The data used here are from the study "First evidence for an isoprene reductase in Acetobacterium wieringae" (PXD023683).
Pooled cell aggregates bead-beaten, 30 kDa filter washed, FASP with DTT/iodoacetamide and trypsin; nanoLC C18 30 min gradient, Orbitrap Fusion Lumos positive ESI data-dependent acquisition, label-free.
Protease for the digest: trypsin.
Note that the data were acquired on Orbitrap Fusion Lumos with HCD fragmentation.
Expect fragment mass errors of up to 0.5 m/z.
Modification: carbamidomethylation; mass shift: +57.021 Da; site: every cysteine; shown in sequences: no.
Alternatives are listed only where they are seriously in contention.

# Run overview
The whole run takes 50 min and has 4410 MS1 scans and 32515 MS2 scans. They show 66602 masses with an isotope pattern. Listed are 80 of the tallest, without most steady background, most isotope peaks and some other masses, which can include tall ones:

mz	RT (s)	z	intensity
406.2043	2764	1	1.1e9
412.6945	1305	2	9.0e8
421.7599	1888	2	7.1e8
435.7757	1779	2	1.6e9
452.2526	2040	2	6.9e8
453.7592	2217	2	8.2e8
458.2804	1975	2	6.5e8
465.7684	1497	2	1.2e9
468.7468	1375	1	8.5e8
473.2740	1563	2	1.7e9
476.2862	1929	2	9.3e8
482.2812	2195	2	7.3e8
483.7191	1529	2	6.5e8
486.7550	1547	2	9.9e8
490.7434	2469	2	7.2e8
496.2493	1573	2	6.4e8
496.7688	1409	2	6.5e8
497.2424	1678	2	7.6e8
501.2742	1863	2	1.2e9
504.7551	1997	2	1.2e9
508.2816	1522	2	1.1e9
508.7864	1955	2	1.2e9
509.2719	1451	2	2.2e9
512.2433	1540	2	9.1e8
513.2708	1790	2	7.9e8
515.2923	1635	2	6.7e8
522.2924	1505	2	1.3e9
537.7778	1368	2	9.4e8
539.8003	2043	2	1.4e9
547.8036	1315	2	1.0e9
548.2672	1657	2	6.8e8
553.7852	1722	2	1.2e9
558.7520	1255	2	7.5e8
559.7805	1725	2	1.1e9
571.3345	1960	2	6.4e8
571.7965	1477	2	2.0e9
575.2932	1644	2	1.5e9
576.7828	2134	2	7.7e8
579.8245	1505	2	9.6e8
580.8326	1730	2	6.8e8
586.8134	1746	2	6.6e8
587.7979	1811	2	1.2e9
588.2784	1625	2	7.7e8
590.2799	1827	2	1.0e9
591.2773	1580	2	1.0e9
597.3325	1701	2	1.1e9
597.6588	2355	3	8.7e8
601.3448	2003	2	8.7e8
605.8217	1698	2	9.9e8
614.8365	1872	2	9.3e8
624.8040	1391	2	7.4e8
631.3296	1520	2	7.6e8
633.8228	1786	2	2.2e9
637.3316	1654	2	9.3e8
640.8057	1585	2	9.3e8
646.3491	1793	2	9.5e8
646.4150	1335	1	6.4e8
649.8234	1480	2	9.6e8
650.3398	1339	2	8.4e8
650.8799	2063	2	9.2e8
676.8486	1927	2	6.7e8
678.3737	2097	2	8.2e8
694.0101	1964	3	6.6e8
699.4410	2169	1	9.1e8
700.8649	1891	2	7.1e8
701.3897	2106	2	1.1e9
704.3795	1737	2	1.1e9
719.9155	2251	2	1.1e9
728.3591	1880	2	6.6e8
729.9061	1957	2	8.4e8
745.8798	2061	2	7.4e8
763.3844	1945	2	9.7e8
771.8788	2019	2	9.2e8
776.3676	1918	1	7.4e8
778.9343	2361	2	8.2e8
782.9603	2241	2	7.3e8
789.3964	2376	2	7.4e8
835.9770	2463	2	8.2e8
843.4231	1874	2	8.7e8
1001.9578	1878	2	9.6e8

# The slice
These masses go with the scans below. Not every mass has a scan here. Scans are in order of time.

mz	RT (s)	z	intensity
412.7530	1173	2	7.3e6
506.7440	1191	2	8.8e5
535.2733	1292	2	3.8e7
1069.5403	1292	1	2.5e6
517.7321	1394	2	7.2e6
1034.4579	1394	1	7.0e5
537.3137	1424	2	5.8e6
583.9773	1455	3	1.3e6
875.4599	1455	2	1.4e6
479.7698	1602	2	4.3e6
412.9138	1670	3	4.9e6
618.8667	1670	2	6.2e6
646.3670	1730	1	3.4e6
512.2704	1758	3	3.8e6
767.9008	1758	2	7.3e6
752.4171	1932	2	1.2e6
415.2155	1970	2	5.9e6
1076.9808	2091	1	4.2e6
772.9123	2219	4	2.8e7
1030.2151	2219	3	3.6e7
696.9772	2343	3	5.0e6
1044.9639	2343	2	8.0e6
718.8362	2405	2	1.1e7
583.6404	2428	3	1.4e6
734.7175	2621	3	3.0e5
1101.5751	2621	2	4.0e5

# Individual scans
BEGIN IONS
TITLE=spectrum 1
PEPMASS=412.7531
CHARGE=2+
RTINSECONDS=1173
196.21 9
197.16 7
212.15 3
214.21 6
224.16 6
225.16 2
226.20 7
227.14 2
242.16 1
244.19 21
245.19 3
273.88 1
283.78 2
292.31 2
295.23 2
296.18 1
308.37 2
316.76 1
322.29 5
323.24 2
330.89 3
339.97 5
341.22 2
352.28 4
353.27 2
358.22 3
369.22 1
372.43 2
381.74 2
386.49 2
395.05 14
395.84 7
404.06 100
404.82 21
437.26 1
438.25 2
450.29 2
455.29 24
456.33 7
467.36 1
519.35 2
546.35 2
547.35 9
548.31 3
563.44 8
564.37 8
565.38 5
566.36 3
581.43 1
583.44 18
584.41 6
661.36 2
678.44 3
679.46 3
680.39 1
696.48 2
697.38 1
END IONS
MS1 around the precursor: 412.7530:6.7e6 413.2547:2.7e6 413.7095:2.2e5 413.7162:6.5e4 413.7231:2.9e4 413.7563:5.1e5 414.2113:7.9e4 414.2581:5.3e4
Best candidate: QIKPNPK
Posterior probability: 0.95
Matched peaks:
* 214.21 = a2
* 224.16 = b2-18
* 226.20 = y2-18
* 244.19 = y2
* 352.28 = b3-18
* 358.22 = y3
* 404.06 = precursor-18^2
* 450.29 = b4-17
* 455.29 = y4
* 456.33 = y4 13C
* 563.44 = b5-18
* 583.44 = y5
* 584.41 = y5 13C
* 678.44 = b6
* 679.46 = y6-17
* 680.39 = y6-17 13C

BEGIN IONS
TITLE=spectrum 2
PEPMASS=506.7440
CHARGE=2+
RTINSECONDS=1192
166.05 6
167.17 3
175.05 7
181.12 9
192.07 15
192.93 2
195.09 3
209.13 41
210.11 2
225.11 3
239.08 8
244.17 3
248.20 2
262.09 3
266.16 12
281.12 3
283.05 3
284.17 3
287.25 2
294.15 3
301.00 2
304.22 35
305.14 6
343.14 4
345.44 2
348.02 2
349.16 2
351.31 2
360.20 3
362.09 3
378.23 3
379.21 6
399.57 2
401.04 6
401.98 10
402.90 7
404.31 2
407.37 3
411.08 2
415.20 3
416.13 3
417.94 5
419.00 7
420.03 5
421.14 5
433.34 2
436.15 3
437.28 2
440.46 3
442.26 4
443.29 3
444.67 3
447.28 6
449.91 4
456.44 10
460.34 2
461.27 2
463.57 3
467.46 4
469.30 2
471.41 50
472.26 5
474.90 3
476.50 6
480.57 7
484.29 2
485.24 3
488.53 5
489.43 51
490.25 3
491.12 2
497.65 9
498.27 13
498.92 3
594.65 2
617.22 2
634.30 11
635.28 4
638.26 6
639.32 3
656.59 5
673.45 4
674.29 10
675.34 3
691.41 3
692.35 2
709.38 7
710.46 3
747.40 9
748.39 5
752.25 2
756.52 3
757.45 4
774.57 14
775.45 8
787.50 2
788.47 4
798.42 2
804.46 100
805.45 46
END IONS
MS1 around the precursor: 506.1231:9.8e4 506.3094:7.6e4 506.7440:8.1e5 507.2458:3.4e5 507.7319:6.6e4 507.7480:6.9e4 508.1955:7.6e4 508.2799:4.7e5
Best candidate: AHGLQSDER
Posterior probability: 0.99
Matched peaks:
* 181.12 = a2
* 192.07 = b2-17
* 209.13 = b2
* 248.20 = b3-18
* 266.16 = b3
* 304.22 = y2
* 379.21 = b4
* 471.41 = y8^2
* 497.65 = precursor-18^2
* 634.30 = y5
* 635.28 = y5 13C
* 709.38 = b7
* 710.46 = b7 13C
* 747.40 = y6
* 748.39 = y6 13C
* 804.46 = y7
* 805.45 = y7 13C

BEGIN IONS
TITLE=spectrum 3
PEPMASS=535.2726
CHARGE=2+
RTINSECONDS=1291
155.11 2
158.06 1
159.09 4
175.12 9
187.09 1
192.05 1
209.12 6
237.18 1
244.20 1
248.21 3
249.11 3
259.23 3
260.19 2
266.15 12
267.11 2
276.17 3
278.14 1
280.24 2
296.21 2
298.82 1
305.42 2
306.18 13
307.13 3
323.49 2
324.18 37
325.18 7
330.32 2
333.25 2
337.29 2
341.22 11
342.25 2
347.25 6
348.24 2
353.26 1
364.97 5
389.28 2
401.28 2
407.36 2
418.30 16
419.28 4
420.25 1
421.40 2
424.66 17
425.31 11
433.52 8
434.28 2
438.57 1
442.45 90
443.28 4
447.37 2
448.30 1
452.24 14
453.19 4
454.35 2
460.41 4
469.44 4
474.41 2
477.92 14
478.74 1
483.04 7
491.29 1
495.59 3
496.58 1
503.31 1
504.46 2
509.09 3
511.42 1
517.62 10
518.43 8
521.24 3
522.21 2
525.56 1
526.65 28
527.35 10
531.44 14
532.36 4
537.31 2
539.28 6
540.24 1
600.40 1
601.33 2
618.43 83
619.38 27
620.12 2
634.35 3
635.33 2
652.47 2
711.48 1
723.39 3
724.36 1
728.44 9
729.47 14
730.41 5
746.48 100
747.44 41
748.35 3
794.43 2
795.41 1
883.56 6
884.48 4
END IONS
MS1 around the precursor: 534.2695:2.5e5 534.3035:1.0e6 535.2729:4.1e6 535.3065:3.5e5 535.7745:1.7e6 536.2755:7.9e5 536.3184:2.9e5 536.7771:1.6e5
Best candidate: DAHQSIAATR
Posterior probability: 0.99
Matched peaks:
* 159.09 = a2
* 175.12 = y1
* 259.23 = y2-17
* 266.15 = y5^2
* 276.17 = y2
* 306.18 = b3-18
* 324.18 = b3
* 347.25 = y3
* 418.30 = y4
* 419.28 = y4 13C
* 442.45 = y8^2
* 452.24 = b4
* 453.19 = b4 13C
* 477.92 = y9^2
* 521.24 = b5-18
* 526.65 = precursor-18^2
* 531.44 = y5
* 532.36 = y5 13C
* 539.28 = b5
* 540.24 = b5 13C
* 618.43 = y6
* 619.38 = y6 13C
* 634.35 = b6-18
* 723.39 = b7
* 724.36 = b7 13C
* 728.44 = y7-18
* 729.47 = y7-17
* 730.41 = y7-17 13C
* 746.48 = y7
* 747.44 = y7 13C
* 794.43 = b8
* 795.41 = b8 13C
* 883.56 = y8
* 884.48 = y8 13C

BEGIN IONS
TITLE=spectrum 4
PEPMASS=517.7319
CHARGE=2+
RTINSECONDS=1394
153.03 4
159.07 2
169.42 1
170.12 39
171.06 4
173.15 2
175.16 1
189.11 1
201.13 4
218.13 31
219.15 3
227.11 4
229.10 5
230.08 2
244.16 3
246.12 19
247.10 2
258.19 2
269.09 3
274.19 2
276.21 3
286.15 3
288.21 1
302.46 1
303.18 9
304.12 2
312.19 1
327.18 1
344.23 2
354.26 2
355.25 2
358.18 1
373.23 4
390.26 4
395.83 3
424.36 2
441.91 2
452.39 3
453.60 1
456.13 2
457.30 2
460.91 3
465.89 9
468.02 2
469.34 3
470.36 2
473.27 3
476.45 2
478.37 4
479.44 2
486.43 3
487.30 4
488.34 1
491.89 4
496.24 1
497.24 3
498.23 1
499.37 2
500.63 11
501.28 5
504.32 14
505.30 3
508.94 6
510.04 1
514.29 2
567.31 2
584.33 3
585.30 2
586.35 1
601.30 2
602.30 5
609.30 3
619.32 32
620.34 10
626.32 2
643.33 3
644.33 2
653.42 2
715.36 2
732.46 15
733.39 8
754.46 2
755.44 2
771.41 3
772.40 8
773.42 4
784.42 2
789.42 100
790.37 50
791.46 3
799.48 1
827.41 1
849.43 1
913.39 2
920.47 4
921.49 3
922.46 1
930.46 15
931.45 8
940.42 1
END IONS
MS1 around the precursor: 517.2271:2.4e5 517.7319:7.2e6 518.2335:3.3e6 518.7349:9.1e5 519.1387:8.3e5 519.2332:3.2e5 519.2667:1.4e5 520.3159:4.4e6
Best candidate: NMGIDNNEK
Posterior probability: 0.99
Matched peaks:
* 218.13 = a2
* 229.10 = b2-17
* 246.12 = b2
* 258.19 = y2-18
* 276.21 = y2
* 286.15 = b3-17
* 303.18 = b3
* 373.23 = y3-17
* 390.26 = y3
* 487.30 = y4-17
* 488.34 = y4-17 13C
* 504.32 = y4
* 505.30 = y4 13C
* 514.29 = b5-17
* 601.30 = y5-18
* 602.30 = y5-17
* 619.32 = y5
* 620.34 = y5 13C
* 732.46 = y6
* 733.39 = y6 13C
* 771.41 = y7-18
* 772.40 = y7-17
* 773.42 = y7-17 13C
* 789.42 = y7
* 790.37 = y7 13C
* 920.47 = y8
* 921.49 = y8 13C

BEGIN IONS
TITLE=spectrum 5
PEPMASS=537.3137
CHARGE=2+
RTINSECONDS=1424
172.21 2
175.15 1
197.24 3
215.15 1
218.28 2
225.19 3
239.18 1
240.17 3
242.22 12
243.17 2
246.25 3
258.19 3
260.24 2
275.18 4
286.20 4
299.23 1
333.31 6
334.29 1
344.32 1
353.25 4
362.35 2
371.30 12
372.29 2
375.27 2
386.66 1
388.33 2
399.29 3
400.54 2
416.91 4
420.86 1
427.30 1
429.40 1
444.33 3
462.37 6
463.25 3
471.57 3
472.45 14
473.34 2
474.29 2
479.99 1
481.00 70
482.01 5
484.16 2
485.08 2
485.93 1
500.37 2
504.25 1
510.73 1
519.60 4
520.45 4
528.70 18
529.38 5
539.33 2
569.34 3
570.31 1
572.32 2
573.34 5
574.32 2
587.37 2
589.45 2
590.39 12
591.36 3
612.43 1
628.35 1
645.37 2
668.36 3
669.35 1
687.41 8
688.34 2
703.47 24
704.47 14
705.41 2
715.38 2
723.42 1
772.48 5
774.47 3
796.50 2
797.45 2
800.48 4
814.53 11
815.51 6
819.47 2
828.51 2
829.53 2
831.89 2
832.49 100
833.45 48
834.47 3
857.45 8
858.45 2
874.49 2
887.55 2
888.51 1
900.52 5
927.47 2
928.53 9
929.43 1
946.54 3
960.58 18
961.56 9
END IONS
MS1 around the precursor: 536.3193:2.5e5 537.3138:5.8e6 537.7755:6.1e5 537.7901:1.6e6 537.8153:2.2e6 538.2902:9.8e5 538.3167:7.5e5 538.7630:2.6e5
Best candidate: IKEIQESVK
Posterior probability: 0.99
Matched peaks:
* 225.19 = b2-17
* 242.22 = b2
* 246.25 = y2
* 333.31 = y3
* 353.25 = b3-18
* 371.30 = b3
* 372.29 = b3 13C
* 444.33 = y4-18
* 462.37 = y4
* 481.00 = y8^2
* 528.70 = precursor-18^2
* 572.32 = y5-18
* 573.34 = y5-17
* 574.32 = y5-17 13C
* 590.39 = y5
* 591.36 = y5 13C
* 703.47 = y6
* 704.47 = y6 13C
* 800.48 = a7
* 814.53 = y7-18
* 828.51 = b7
* 832.49 = y7
* 833.45 = y7 13C
* 960.58 = y8
* 961.56 = y8 13C

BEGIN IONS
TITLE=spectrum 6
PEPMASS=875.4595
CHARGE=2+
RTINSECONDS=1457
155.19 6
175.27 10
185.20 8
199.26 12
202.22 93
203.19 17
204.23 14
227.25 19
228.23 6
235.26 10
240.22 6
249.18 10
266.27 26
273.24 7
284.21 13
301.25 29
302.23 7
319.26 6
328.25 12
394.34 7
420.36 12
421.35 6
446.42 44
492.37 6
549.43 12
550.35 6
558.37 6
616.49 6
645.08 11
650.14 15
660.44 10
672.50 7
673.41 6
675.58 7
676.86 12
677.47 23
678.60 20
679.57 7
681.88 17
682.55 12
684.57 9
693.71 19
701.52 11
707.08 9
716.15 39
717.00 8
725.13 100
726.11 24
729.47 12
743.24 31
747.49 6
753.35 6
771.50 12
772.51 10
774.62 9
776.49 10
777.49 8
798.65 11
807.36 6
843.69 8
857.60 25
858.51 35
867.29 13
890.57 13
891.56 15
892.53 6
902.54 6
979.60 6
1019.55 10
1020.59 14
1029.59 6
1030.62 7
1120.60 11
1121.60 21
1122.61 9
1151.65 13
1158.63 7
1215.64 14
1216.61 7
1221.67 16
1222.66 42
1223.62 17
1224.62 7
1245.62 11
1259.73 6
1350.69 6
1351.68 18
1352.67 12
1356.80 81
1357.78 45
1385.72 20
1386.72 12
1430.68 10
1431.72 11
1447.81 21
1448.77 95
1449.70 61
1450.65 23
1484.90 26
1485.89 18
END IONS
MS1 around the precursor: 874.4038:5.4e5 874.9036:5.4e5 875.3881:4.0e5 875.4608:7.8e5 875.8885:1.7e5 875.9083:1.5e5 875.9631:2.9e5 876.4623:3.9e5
Best candidate: HQKPTQQMQQGGIIR
Posterior probability: 0.85
Matched peaks:
* 175.27 = y1
* 249.18 = b2-17
* 266.27 = b2
* 394.34 = b3
* 743.24 = y13^2
* 771.50 = y7
* 902.54 = y8
* 979.60 = b8
* 1030.62 = y9
* 1158.63 = y10
* 1259.73 = y11
* 1356.80 = y12
* 1357.78 = y12 13C
* 1484.90 = y13
* 1485.89 = y13 13C

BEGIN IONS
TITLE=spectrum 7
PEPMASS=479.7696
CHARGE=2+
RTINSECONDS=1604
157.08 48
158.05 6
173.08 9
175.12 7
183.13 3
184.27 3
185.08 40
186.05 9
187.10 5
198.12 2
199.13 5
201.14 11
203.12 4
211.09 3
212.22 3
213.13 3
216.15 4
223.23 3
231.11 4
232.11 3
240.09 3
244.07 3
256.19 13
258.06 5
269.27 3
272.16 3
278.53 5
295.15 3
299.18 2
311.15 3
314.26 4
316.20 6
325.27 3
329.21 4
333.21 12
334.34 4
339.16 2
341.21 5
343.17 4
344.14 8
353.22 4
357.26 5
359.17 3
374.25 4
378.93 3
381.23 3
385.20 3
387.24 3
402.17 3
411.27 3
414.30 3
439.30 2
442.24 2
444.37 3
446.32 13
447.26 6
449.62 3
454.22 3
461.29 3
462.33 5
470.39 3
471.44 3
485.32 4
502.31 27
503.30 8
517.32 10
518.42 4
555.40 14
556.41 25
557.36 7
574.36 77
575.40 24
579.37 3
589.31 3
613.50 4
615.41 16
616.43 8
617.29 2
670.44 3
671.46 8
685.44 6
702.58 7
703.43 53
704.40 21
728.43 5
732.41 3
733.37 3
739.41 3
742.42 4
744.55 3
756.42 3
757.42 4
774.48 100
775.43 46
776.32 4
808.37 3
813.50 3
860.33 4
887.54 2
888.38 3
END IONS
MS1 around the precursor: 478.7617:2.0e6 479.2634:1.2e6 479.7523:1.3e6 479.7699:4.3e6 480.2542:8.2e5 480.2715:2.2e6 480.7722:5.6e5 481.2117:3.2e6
Best candidate: ALAEGAITGR
Posterior probability: 0.60
Alternatives: LAAEAEAKR (confidence 0.30); ALASIEAQR (confidence 0.10)
The evidence is split between these peptides.
Matched peaks for the leading candidate:
* 157.08 = a2
* 175.12 = y1
* 185.08 = b2
* 256.19 = b3
* 316.20 = y3-17
* 333.21 = y3
* 357.26 = a4
* 385.20 = b4
* 442.24 = b5
* 446.32 = y4
* 517.32 = y5
* 518.42 = y5 13C
* 556.41 = y6-18
* 574.36 = y6
* 575.40 = y6 13C
* 703.43 = y7
* 704.40 = y7 13C
* 757.42 = y8-17
* 774.48 = y8
* 775.43 = y8 13C
* 887.54 = y9

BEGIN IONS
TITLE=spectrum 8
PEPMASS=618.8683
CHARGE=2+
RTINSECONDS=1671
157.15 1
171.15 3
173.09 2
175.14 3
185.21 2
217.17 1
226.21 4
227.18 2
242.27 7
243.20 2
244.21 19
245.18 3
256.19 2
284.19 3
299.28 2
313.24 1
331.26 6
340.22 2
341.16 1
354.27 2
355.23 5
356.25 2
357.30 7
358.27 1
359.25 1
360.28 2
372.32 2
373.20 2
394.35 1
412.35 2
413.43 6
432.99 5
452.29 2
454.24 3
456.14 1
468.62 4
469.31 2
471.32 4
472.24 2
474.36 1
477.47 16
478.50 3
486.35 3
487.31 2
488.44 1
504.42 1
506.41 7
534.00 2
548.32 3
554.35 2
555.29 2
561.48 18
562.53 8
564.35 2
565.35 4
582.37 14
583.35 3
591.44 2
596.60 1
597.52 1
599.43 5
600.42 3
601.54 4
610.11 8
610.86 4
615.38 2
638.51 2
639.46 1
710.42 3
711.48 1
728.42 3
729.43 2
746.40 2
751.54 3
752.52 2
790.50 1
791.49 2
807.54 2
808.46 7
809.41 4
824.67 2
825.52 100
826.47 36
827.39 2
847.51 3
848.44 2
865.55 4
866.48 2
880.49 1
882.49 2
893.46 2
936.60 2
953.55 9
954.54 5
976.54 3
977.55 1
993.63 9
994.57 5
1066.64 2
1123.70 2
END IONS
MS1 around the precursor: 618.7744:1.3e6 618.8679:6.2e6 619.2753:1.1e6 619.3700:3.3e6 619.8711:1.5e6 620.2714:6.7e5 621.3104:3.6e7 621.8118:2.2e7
Best candidate: LGLKPELNQPK
Posterior probability: 0.99
Matched peaks:
* 171.15 = b2
* 226.21 = y2-18
* 244.21 = y2
* 256.19 = a3
* 284.19 = b3
* 354.27 = y3-18
* 355.23 = y3-17
* 412.35 = b4
* 469.31 = y4-17
* 477.47 = y8^2
* 486.35 = y4
* 534.00 = y9^2
* 582.37 = y5-17
* 583.35 = y5-17 13C
* 599.43 = y5
* 710.42 = y6-18
* 711.48 = y6-18 13C
* 728.42 = y6
* 729.43 = y6 13C
* 751.54 = b7
* 752.52 = b7 13C
* 808.46 = y7-17
* 809.41 = y7-17 13C
* 825.52 = y7
* 826.47 = y7 13C
* 847.51 = b8-18
* 865.55 = b8
* 866.48 = b8 13C
* 953.55 = y8
* 954.54 = y8 13C
* 976.54 = b9-17
* 977.55 = b9-17 13C
* 993.63 = b9
* 994.57 = b9 13C
* 1123.70 = y10

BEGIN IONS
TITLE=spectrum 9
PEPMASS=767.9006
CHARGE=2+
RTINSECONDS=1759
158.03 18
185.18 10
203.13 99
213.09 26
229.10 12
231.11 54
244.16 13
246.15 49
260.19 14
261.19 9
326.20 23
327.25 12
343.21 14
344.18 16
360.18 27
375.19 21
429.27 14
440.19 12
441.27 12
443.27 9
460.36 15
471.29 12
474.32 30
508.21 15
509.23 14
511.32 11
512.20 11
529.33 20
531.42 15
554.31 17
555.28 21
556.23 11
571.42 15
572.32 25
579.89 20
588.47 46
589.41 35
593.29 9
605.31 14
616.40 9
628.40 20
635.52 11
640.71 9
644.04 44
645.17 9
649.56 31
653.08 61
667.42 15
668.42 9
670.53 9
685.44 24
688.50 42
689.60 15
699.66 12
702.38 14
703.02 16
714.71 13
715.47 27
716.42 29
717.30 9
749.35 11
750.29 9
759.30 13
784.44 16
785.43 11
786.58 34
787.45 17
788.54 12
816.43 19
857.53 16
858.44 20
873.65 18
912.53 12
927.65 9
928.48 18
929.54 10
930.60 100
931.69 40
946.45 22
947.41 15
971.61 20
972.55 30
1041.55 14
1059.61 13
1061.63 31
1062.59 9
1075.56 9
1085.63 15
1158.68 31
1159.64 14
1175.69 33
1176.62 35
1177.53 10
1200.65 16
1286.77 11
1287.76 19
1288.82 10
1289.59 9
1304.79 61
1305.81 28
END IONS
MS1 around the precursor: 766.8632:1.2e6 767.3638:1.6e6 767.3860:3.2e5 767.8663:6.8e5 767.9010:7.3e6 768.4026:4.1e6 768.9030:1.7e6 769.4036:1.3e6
Best candidate: MVENMGGKVETIVK
Posterior probability: 0.99
Matched peaks:
* 203.13 = a2
* 213.09 = b2-18
* 231.11 = b2
* 246.15 = y2
* 360.18 = b3
* 460.36 = y4
* 474.32 = b4
* 531.42 = y10^2
* 571.42 = y5-18
* 588.47 = y11^2
* 589.41 = y5
* 605.31 = b5
* 653.08 = y12^2
* 688.50 = y6
* 689.60 = y6 13C
* 702.38 = y13^2 or b7-17
* 816.43 = y7
* 873.65 = y8
* 928.48 = b9-18
* 929.54 = b9-18 13C
* 930.60 = y9
* 931.69 = y9 13C
* 946.45 = b9
* 947.41 = b9 13C
* 1061.63 = y10
* 1062.59 = y10 13C
* 1075.56 = b10
* 1158.68 = y11-17 or b11-18
* 1175.69 = y11
* 1176.62 = b11
* 1177.53 = b11 13C
* 1304.79 = y12
* 1305.81 = y12 13C

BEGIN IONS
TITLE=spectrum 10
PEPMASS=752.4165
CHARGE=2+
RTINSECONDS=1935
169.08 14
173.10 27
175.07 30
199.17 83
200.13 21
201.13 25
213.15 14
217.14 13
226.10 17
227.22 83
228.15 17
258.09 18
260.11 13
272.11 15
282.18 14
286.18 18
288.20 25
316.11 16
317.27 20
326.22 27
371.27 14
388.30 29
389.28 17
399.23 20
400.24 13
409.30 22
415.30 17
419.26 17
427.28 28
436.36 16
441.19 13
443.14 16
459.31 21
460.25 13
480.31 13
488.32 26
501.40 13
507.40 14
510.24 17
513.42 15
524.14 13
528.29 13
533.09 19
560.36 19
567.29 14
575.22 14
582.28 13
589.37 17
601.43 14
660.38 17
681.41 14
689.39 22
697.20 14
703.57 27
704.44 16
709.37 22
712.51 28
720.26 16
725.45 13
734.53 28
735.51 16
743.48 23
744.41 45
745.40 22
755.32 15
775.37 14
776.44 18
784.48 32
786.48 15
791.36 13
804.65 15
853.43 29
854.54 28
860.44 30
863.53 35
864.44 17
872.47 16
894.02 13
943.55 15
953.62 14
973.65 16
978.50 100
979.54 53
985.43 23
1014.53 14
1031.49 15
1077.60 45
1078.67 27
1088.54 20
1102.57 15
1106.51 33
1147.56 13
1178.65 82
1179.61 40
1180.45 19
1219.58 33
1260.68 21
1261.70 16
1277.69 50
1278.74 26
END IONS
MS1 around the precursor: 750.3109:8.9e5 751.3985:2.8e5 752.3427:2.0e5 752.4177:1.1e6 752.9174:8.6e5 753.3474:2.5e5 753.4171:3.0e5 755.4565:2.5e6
Best candidate: LIVTVDSSETAAGIK
Posterior probability: 0.99
Matched peaks:
* 199.17 = a2
* 227.22 = b2
* 260.11 = y2
* 317.27 = y3
* 326.22 = b3
* 371.27 = y4-17
* 388.30 = y4
* 409.30 = b4-18
* 427.28 = b4
* 459.31 = y5
* 560.36 = y6
* 689.39 = y7
* 743.48 = precursor-18^2
* 776.44 = y8
* 863.53 = y9
* 864.44 = y9 13C
* 978.50 = y10
* 979.54 = y10 13C
* 1077.60 = y11
* 1078.67 = y11 13C
* 1178.65 = y12
* 1179.61 = y12 13C
* 1260.68 = y13-17
* 1261.70 = y13-17 13C
* 1277.69 = y13
* 1278.74 = y13 13C

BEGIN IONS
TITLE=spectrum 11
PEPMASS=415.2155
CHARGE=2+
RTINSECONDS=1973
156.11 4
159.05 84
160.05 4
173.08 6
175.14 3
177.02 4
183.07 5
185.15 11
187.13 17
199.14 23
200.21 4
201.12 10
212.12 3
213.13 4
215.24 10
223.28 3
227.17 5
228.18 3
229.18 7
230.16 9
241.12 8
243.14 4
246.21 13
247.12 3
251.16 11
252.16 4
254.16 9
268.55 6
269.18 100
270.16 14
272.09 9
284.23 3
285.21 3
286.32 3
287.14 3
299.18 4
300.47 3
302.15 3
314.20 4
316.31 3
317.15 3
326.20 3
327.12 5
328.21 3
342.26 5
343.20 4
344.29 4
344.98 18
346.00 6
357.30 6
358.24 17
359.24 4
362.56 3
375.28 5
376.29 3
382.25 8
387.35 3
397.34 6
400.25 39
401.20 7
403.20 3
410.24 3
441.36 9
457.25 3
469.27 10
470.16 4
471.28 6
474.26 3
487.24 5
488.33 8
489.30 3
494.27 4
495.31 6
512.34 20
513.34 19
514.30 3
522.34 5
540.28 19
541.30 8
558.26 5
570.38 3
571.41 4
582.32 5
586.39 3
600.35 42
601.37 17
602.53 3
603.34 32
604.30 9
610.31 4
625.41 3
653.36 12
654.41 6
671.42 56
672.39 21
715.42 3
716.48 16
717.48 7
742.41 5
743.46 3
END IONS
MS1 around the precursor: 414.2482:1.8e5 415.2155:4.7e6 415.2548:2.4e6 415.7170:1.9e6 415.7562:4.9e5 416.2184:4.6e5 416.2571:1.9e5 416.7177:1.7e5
Best candidate: SAASIMHL
Posterior probability: 0.99
Matched peaks:
* 159.05 = b2
* 212.12 = b3-18
* 230.16 = b3
* 251.16 = y2-18
* 269.18 = y2
* 299.18 = b4-18
* 317.15 = b4
* 382.25 = y3-18
* 400.25 = y3
* 401.20 = y3 13C
* 513.34 = y4
* 514.30 = y4 13C
* 582.32 = y5-18
* 600.35 = y5
* 601.37 = y5 13C
* 653.36 = y6-18
* 654.41 = y6-18 13C
* 671.42 = y6
* 672.39 = y6 13C
* 742.41 = y7
* 743.46 = y7 13C

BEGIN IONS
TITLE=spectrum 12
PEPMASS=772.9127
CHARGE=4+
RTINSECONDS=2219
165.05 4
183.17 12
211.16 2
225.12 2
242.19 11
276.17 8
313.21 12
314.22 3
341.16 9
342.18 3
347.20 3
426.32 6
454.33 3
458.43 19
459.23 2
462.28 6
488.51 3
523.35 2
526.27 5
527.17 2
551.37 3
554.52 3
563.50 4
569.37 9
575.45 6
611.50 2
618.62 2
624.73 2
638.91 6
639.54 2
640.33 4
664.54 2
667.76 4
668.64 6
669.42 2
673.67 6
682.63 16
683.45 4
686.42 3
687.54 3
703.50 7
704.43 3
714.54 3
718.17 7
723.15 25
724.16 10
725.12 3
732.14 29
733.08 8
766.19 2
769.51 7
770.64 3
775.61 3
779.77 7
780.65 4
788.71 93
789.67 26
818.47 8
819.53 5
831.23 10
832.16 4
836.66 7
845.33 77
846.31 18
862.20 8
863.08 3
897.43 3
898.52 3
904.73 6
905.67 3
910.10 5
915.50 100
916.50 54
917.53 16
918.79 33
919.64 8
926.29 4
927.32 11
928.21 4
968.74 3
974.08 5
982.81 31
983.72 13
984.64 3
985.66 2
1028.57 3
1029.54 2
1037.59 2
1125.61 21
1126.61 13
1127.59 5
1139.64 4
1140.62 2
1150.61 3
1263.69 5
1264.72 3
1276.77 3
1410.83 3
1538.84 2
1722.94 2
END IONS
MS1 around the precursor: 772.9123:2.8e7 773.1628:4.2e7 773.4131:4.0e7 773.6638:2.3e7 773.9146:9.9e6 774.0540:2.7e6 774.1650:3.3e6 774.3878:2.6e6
Best candidate: LQAINEDKNIHSVLIFQPLPDQIDAEK
Posterior probability: 0.99
Matched peaks:
* 225.12 = b2-17
* 242.19 = b2
* 276.17 = y2
* 313.21 = b3
* 347.20 = y3
* 426.32 = b4
* 458.43 = y8^2
* 462.28 = y4
* 523.35 = b5-17
* 575.45 = y5
* 638.91 = b11^2
* 682.63 = b12^2 or y18-18^3
* 703.50 = y6
* 704.43 = y6 13C
* 723.15 = b13-18^2
* 732.14 = b13^2
* 788.71 = b14^2
* 818.47 = y7
* 819.53 = y7 13C
* 845.33 = b15^2
* 897.43 = y8-18
* 915.50 = y8
* 916.50 = y8 13C
* 918.79 = b16^2
* 982.81 = b17^2
* 1028.57 = y9
* 1029.54 = y9 13C
* 1125.61 = y10
* 1126.61 = y10 13C
* 1139.64 = b10
* 1140.62 = b10 13C
* 1276.77 = b11

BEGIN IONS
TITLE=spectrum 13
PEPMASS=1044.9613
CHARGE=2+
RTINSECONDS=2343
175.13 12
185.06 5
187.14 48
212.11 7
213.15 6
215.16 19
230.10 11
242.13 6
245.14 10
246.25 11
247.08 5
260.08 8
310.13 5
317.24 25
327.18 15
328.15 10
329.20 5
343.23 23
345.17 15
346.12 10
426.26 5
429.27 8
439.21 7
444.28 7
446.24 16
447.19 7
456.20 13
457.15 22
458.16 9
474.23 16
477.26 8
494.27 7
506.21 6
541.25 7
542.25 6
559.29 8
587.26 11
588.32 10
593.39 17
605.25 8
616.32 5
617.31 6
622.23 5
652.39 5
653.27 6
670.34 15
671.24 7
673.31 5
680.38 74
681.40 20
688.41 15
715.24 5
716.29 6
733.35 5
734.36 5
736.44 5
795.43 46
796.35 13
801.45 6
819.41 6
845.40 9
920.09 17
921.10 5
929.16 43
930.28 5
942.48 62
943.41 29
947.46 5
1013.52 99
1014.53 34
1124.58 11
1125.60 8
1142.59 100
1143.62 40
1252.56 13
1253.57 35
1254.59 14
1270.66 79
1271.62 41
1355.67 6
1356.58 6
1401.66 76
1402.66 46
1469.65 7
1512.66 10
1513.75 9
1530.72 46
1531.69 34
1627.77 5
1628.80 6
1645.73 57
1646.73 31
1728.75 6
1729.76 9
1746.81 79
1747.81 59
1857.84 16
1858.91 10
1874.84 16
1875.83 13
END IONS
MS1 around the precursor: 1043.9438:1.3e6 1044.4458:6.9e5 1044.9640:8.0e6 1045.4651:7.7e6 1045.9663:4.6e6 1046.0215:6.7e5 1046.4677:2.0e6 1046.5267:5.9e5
Best candidate: TIQTDEMQEAFDSFEAAR
Posterior probability: 0.99
Matched peaks:
* 175.13 = y1
* 187.14 = a2
* 215.16 = b2
* 246.25 = y2
* 317.24 = y3
* 343.23 = b3
* 426.26 = b4-18
* 429.27 = y4-17
* 444.28 = b4
* 446.24 = y4
* 541.25 = b5-18
* 559.29 = b5
* 593.39 = y5
* 670.34 = b6-18
* 680.38 = y6
* 681.40 = y6 13C
* 688.41 = b6
* 795.43 = y7
* 796.35 = y7 13C
* 801.45 = b7-18
* 819.41 = b7
* 942.48 = y8
* 943.41 = y8 13C
* 947.46 = b8
* 1013.52 = y9
* 1014.53 = y9 13C
* 1124.58 = y10-18
* 1142.59 = y10
* 1143.62 = y10 13C
* 1252.56 = y11-18
* 1253.57 = y11-17
* 1254.59 = y11-17 13C
* 1270.66 = y11
* 1271.62 = y11 13C
* 1401.66 = y12
* 1402.66 = y12 13C
* 1512.66 = y13-18
* 1513.75 = y13-18 13C
* 1530.72 = y13
* 1531.69 = y13 13C
* 1627.77 = y14-18
* 1628.80 = y14-17
* 1645.73 = y14
* 1646.73 = y14 13C
* 1728.75 = y15-18
* 1729.76 = y15-17
* 1746.81 = y15
* 1747.81 = y15 13C
* 1857.84 = y16-17
* 1858.91 = y16-17 13C
* 1874.84 = y16
* 1875.83 = y16 13C

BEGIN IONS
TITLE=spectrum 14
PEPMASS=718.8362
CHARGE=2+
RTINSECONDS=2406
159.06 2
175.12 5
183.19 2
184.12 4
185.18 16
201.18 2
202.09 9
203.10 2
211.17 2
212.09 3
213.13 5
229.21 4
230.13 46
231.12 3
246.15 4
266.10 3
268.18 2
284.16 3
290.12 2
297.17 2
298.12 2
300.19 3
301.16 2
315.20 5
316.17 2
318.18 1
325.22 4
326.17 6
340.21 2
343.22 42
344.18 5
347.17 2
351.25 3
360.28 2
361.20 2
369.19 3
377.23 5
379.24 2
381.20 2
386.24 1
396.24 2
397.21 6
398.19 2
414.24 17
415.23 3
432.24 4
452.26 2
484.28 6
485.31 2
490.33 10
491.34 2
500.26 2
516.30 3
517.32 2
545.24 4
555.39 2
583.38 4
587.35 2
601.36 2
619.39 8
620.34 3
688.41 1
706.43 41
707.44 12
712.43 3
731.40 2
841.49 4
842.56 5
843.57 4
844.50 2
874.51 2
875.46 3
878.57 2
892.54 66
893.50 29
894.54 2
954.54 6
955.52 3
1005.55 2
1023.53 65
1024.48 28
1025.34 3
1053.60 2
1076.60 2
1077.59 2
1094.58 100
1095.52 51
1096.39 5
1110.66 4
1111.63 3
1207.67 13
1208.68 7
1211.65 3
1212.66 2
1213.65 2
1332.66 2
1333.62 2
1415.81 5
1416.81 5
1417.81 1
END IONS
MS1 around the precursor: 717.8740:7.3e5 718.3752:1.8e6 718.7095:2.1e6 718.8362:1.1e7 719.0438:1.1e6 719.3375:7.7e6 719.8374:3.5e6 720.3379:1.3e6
Best candidate: NDIAMWSELMAR
Posterior probability: 0.99
Matched peaks:
* 159.06 = W immonium
* 175.12 = y1
* 202.09 = a2
* 212.09 = b2-18
* 213.13 = b2-17
* 229.21 = y2-17
* 230.13 = b2
* 246.15 = y2
* 315.20 = a3
* 325.22 = b3-18
* 326.17 = b3-17
* 343.22 = b3
* 377.23 = y3
* 397.21 = b4-17
* 398.19 = b4-17 13C
* 414.24 = b4
* 415.23 = b4 13C
* 490.33 = y4
* 491.34 = y4 13C
* 545.24 = b5
* 619.39 = y5
* 620.34 = y5 13C
* 706.43 = y6
* 707.44 = y6 13C
* 731.40 = b6
* 875.46 = y7-17
* 892.54 = y7
* 893.50 = y7 13C
* 1023.53 = y8
* 1024.48 = y8 13C
* 1077.59 = y9-17
* 1094.58 = y9
* 1095.52 = y9 13C
* 1207.67 = y10
* 1208.68 = y10 13C

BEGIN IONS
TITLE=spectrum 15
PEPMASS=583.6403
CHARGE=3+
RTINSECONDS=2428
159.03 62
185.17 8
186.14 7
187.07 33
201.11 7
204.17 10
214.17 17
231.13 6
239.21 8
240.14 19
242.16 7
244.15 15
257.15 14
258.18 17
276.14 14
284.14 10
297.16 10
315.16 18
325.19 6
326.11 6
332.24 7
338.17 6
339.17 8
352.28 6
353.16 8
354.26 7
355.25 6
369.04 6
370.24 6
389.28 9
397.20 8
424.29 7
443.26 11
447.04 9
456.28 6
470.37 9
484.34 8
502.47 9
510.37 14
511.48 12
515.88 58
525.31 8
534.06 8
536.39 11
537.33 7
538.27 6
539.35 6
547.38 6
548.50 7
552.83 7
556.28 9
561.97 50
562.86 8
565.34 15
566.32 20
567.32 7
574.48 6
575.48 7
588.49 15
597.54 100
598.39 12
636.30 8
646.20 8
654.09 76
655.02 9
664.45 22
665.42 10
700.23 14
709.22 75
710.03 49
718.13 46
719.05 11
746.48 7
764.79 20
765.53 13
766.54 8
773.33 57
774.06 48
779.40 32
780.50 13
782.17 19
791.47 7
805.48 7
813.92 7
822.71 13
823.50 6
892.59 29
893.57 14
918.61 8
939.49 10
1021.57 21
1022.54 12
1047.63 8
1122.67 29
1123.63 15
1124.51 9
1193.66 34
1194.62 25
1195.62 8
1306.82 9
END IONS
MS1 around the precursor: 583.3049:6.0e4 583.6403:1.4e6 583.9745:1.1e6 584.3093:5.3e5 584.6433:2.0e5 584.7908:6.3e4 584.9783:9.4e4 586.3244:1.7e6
Best candidate: DAQQIATEIDKFIEK
Posterior probability: 0.99
Matched peaks:
* 159.03 = a2
* 187.07 = b2
* 258.18 = y2-18
* 276.14 = y2
* 297.16 = b3-18
* 315.16 = b3
* 389.28 = y3
* 443.26 = b4
* 447.04 = y7^2
* 502.47 = y8-18^2
* 536.39 = y4
* 552.83 = y9-18^2
* 556.28 = b5
* 561.97 = y9^2
* 588.49 = y10-18^2
* 597.54 = y10^2
* 654.09 = y11^2
* 664.45 = y5
* 665.42 = y5 13C
* 718.13 = y12^2
* 779.40 = y6
* 780.50 = y6 13C
* 782.17 = y13^2
* 892.59 = y7
* 893.57 = y7 13C
* 1021.57 = y8
* 1022.54 = y8 13C
* 1122.67 = y9
* 1123.63 = y9 13C
* 1193.66 = y10
* 1194.62 = y10 13C
* 1306.82 = y11

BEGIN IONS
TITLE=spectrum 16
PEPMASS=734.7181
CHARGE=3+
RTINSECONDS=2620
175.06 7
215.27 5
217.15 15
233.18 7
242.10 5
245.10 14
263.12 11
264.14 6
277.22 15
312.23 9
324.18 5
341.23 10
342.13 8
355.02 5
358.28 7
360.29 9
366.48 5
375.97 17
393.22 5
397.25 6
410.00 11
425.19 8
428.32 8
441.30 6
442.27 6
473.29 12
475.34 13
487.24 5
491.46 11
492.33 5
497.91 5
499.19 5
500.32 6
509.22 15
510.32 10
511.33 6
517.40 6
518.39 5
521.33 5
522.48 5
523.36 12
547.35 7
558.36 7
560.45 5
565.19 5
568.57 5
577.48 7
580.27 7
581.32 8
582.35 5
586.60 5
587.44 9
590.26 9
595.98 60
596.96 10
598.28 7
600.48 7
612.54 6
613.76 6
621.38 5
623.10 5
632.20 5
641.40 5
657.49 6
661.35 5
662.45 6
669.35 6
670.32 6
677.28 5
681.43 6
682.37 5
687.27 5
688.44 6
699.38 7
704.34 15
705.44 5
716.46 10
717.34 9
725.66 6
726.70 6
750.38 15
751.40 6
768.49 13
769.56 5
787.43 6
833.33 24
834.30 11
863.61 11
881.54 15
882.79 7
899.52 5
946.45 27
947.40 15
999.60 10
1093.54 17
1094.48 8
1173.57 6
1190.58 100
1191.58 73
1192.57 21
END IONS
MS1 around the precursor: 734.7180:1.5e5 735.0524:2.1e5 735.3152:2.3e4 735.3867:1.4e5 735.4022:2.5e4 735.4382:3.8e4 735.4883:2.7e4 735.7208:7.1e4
Best candidate: QIVSVATSLIPFLENDDANR
Posterior probability: 0.99
Matched peaks:
* 175.06 = y1
* 242.10 = b2
* 324.18 = b3-17
* 341.23 = b3
* 360.29 = y3
* 428.32 = b4
* 475.34 = y4
* 581.32 = b6-17
* 590.26 = y5
* 595.98 = y10^2
* 681.43 = b7-18
* 687.27 = y6-17
* 699.38 = b7
* 704.34 = y6
* 705.44 = y6 13C
* 750.38 = b14^2
* 768.49 = b8-18
* 769.56 = b8-18 13C
* 833.33 = y7
* 834.30 = y7 13C
* 881.54 = b9-18
* 899.52 = b9
* 946.45 = y8
* 947.40 = y8 13C
* 1093.54 = y9
* 1094.48 = y9 13C
* 1190.58 = y10
* 1191.58 = y10 13C

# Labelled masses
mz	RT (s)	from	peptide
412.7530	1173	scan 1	QIKPNPK
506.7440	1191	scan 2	AHGLQSDER
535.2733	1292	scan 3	DAHQSIAATR
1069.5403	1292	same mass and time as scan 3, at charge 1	DAHQSIAATR
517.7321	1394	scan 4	NMGIDNNEK
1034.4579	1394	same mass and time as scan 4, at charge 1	NMGIDNNEK
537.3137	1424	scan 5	IKEIQESVK
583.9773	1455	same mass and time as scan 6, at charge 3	HQKPTQQMQQGGIIR
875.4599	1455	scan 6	HQKPTQQMQQGGIIR
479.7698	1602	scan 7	ALAEGAITGR (uncertain)
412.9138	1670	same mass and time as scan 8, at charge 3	LGLKPELNQPK
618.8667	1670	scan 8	LGLKPELNQPK
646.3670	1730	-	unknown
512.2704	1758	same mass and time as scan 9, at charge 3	MVENMGGKVETIVK
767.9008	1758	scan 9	MVENMGGKVETIVK
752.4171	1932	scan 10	LIVTVDSSETAAGIK
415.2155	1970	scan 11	SAASIMHL
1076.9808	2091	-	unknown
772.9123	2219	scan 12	LQAINEDKNIHSVLIFQPLPDQIDAEK
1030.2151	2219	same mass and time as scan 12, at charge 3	LQAINEDKNIHSVLIFQPLPDQIDAEK
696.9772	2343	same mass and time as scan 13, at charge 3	TIQTDEMQEAFDSFEAAR
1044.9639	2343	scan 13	TIQTDEMQEAFDSFEAAR
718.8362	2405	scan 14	NDIAMWSELMAR
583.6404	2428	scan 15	DAQQIATEIDKFIEK
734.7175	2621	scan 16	QIVSVATSLIPFLENDDANR
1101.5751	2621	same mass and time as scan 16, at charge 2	QIVSVATSLIPFLENDDANR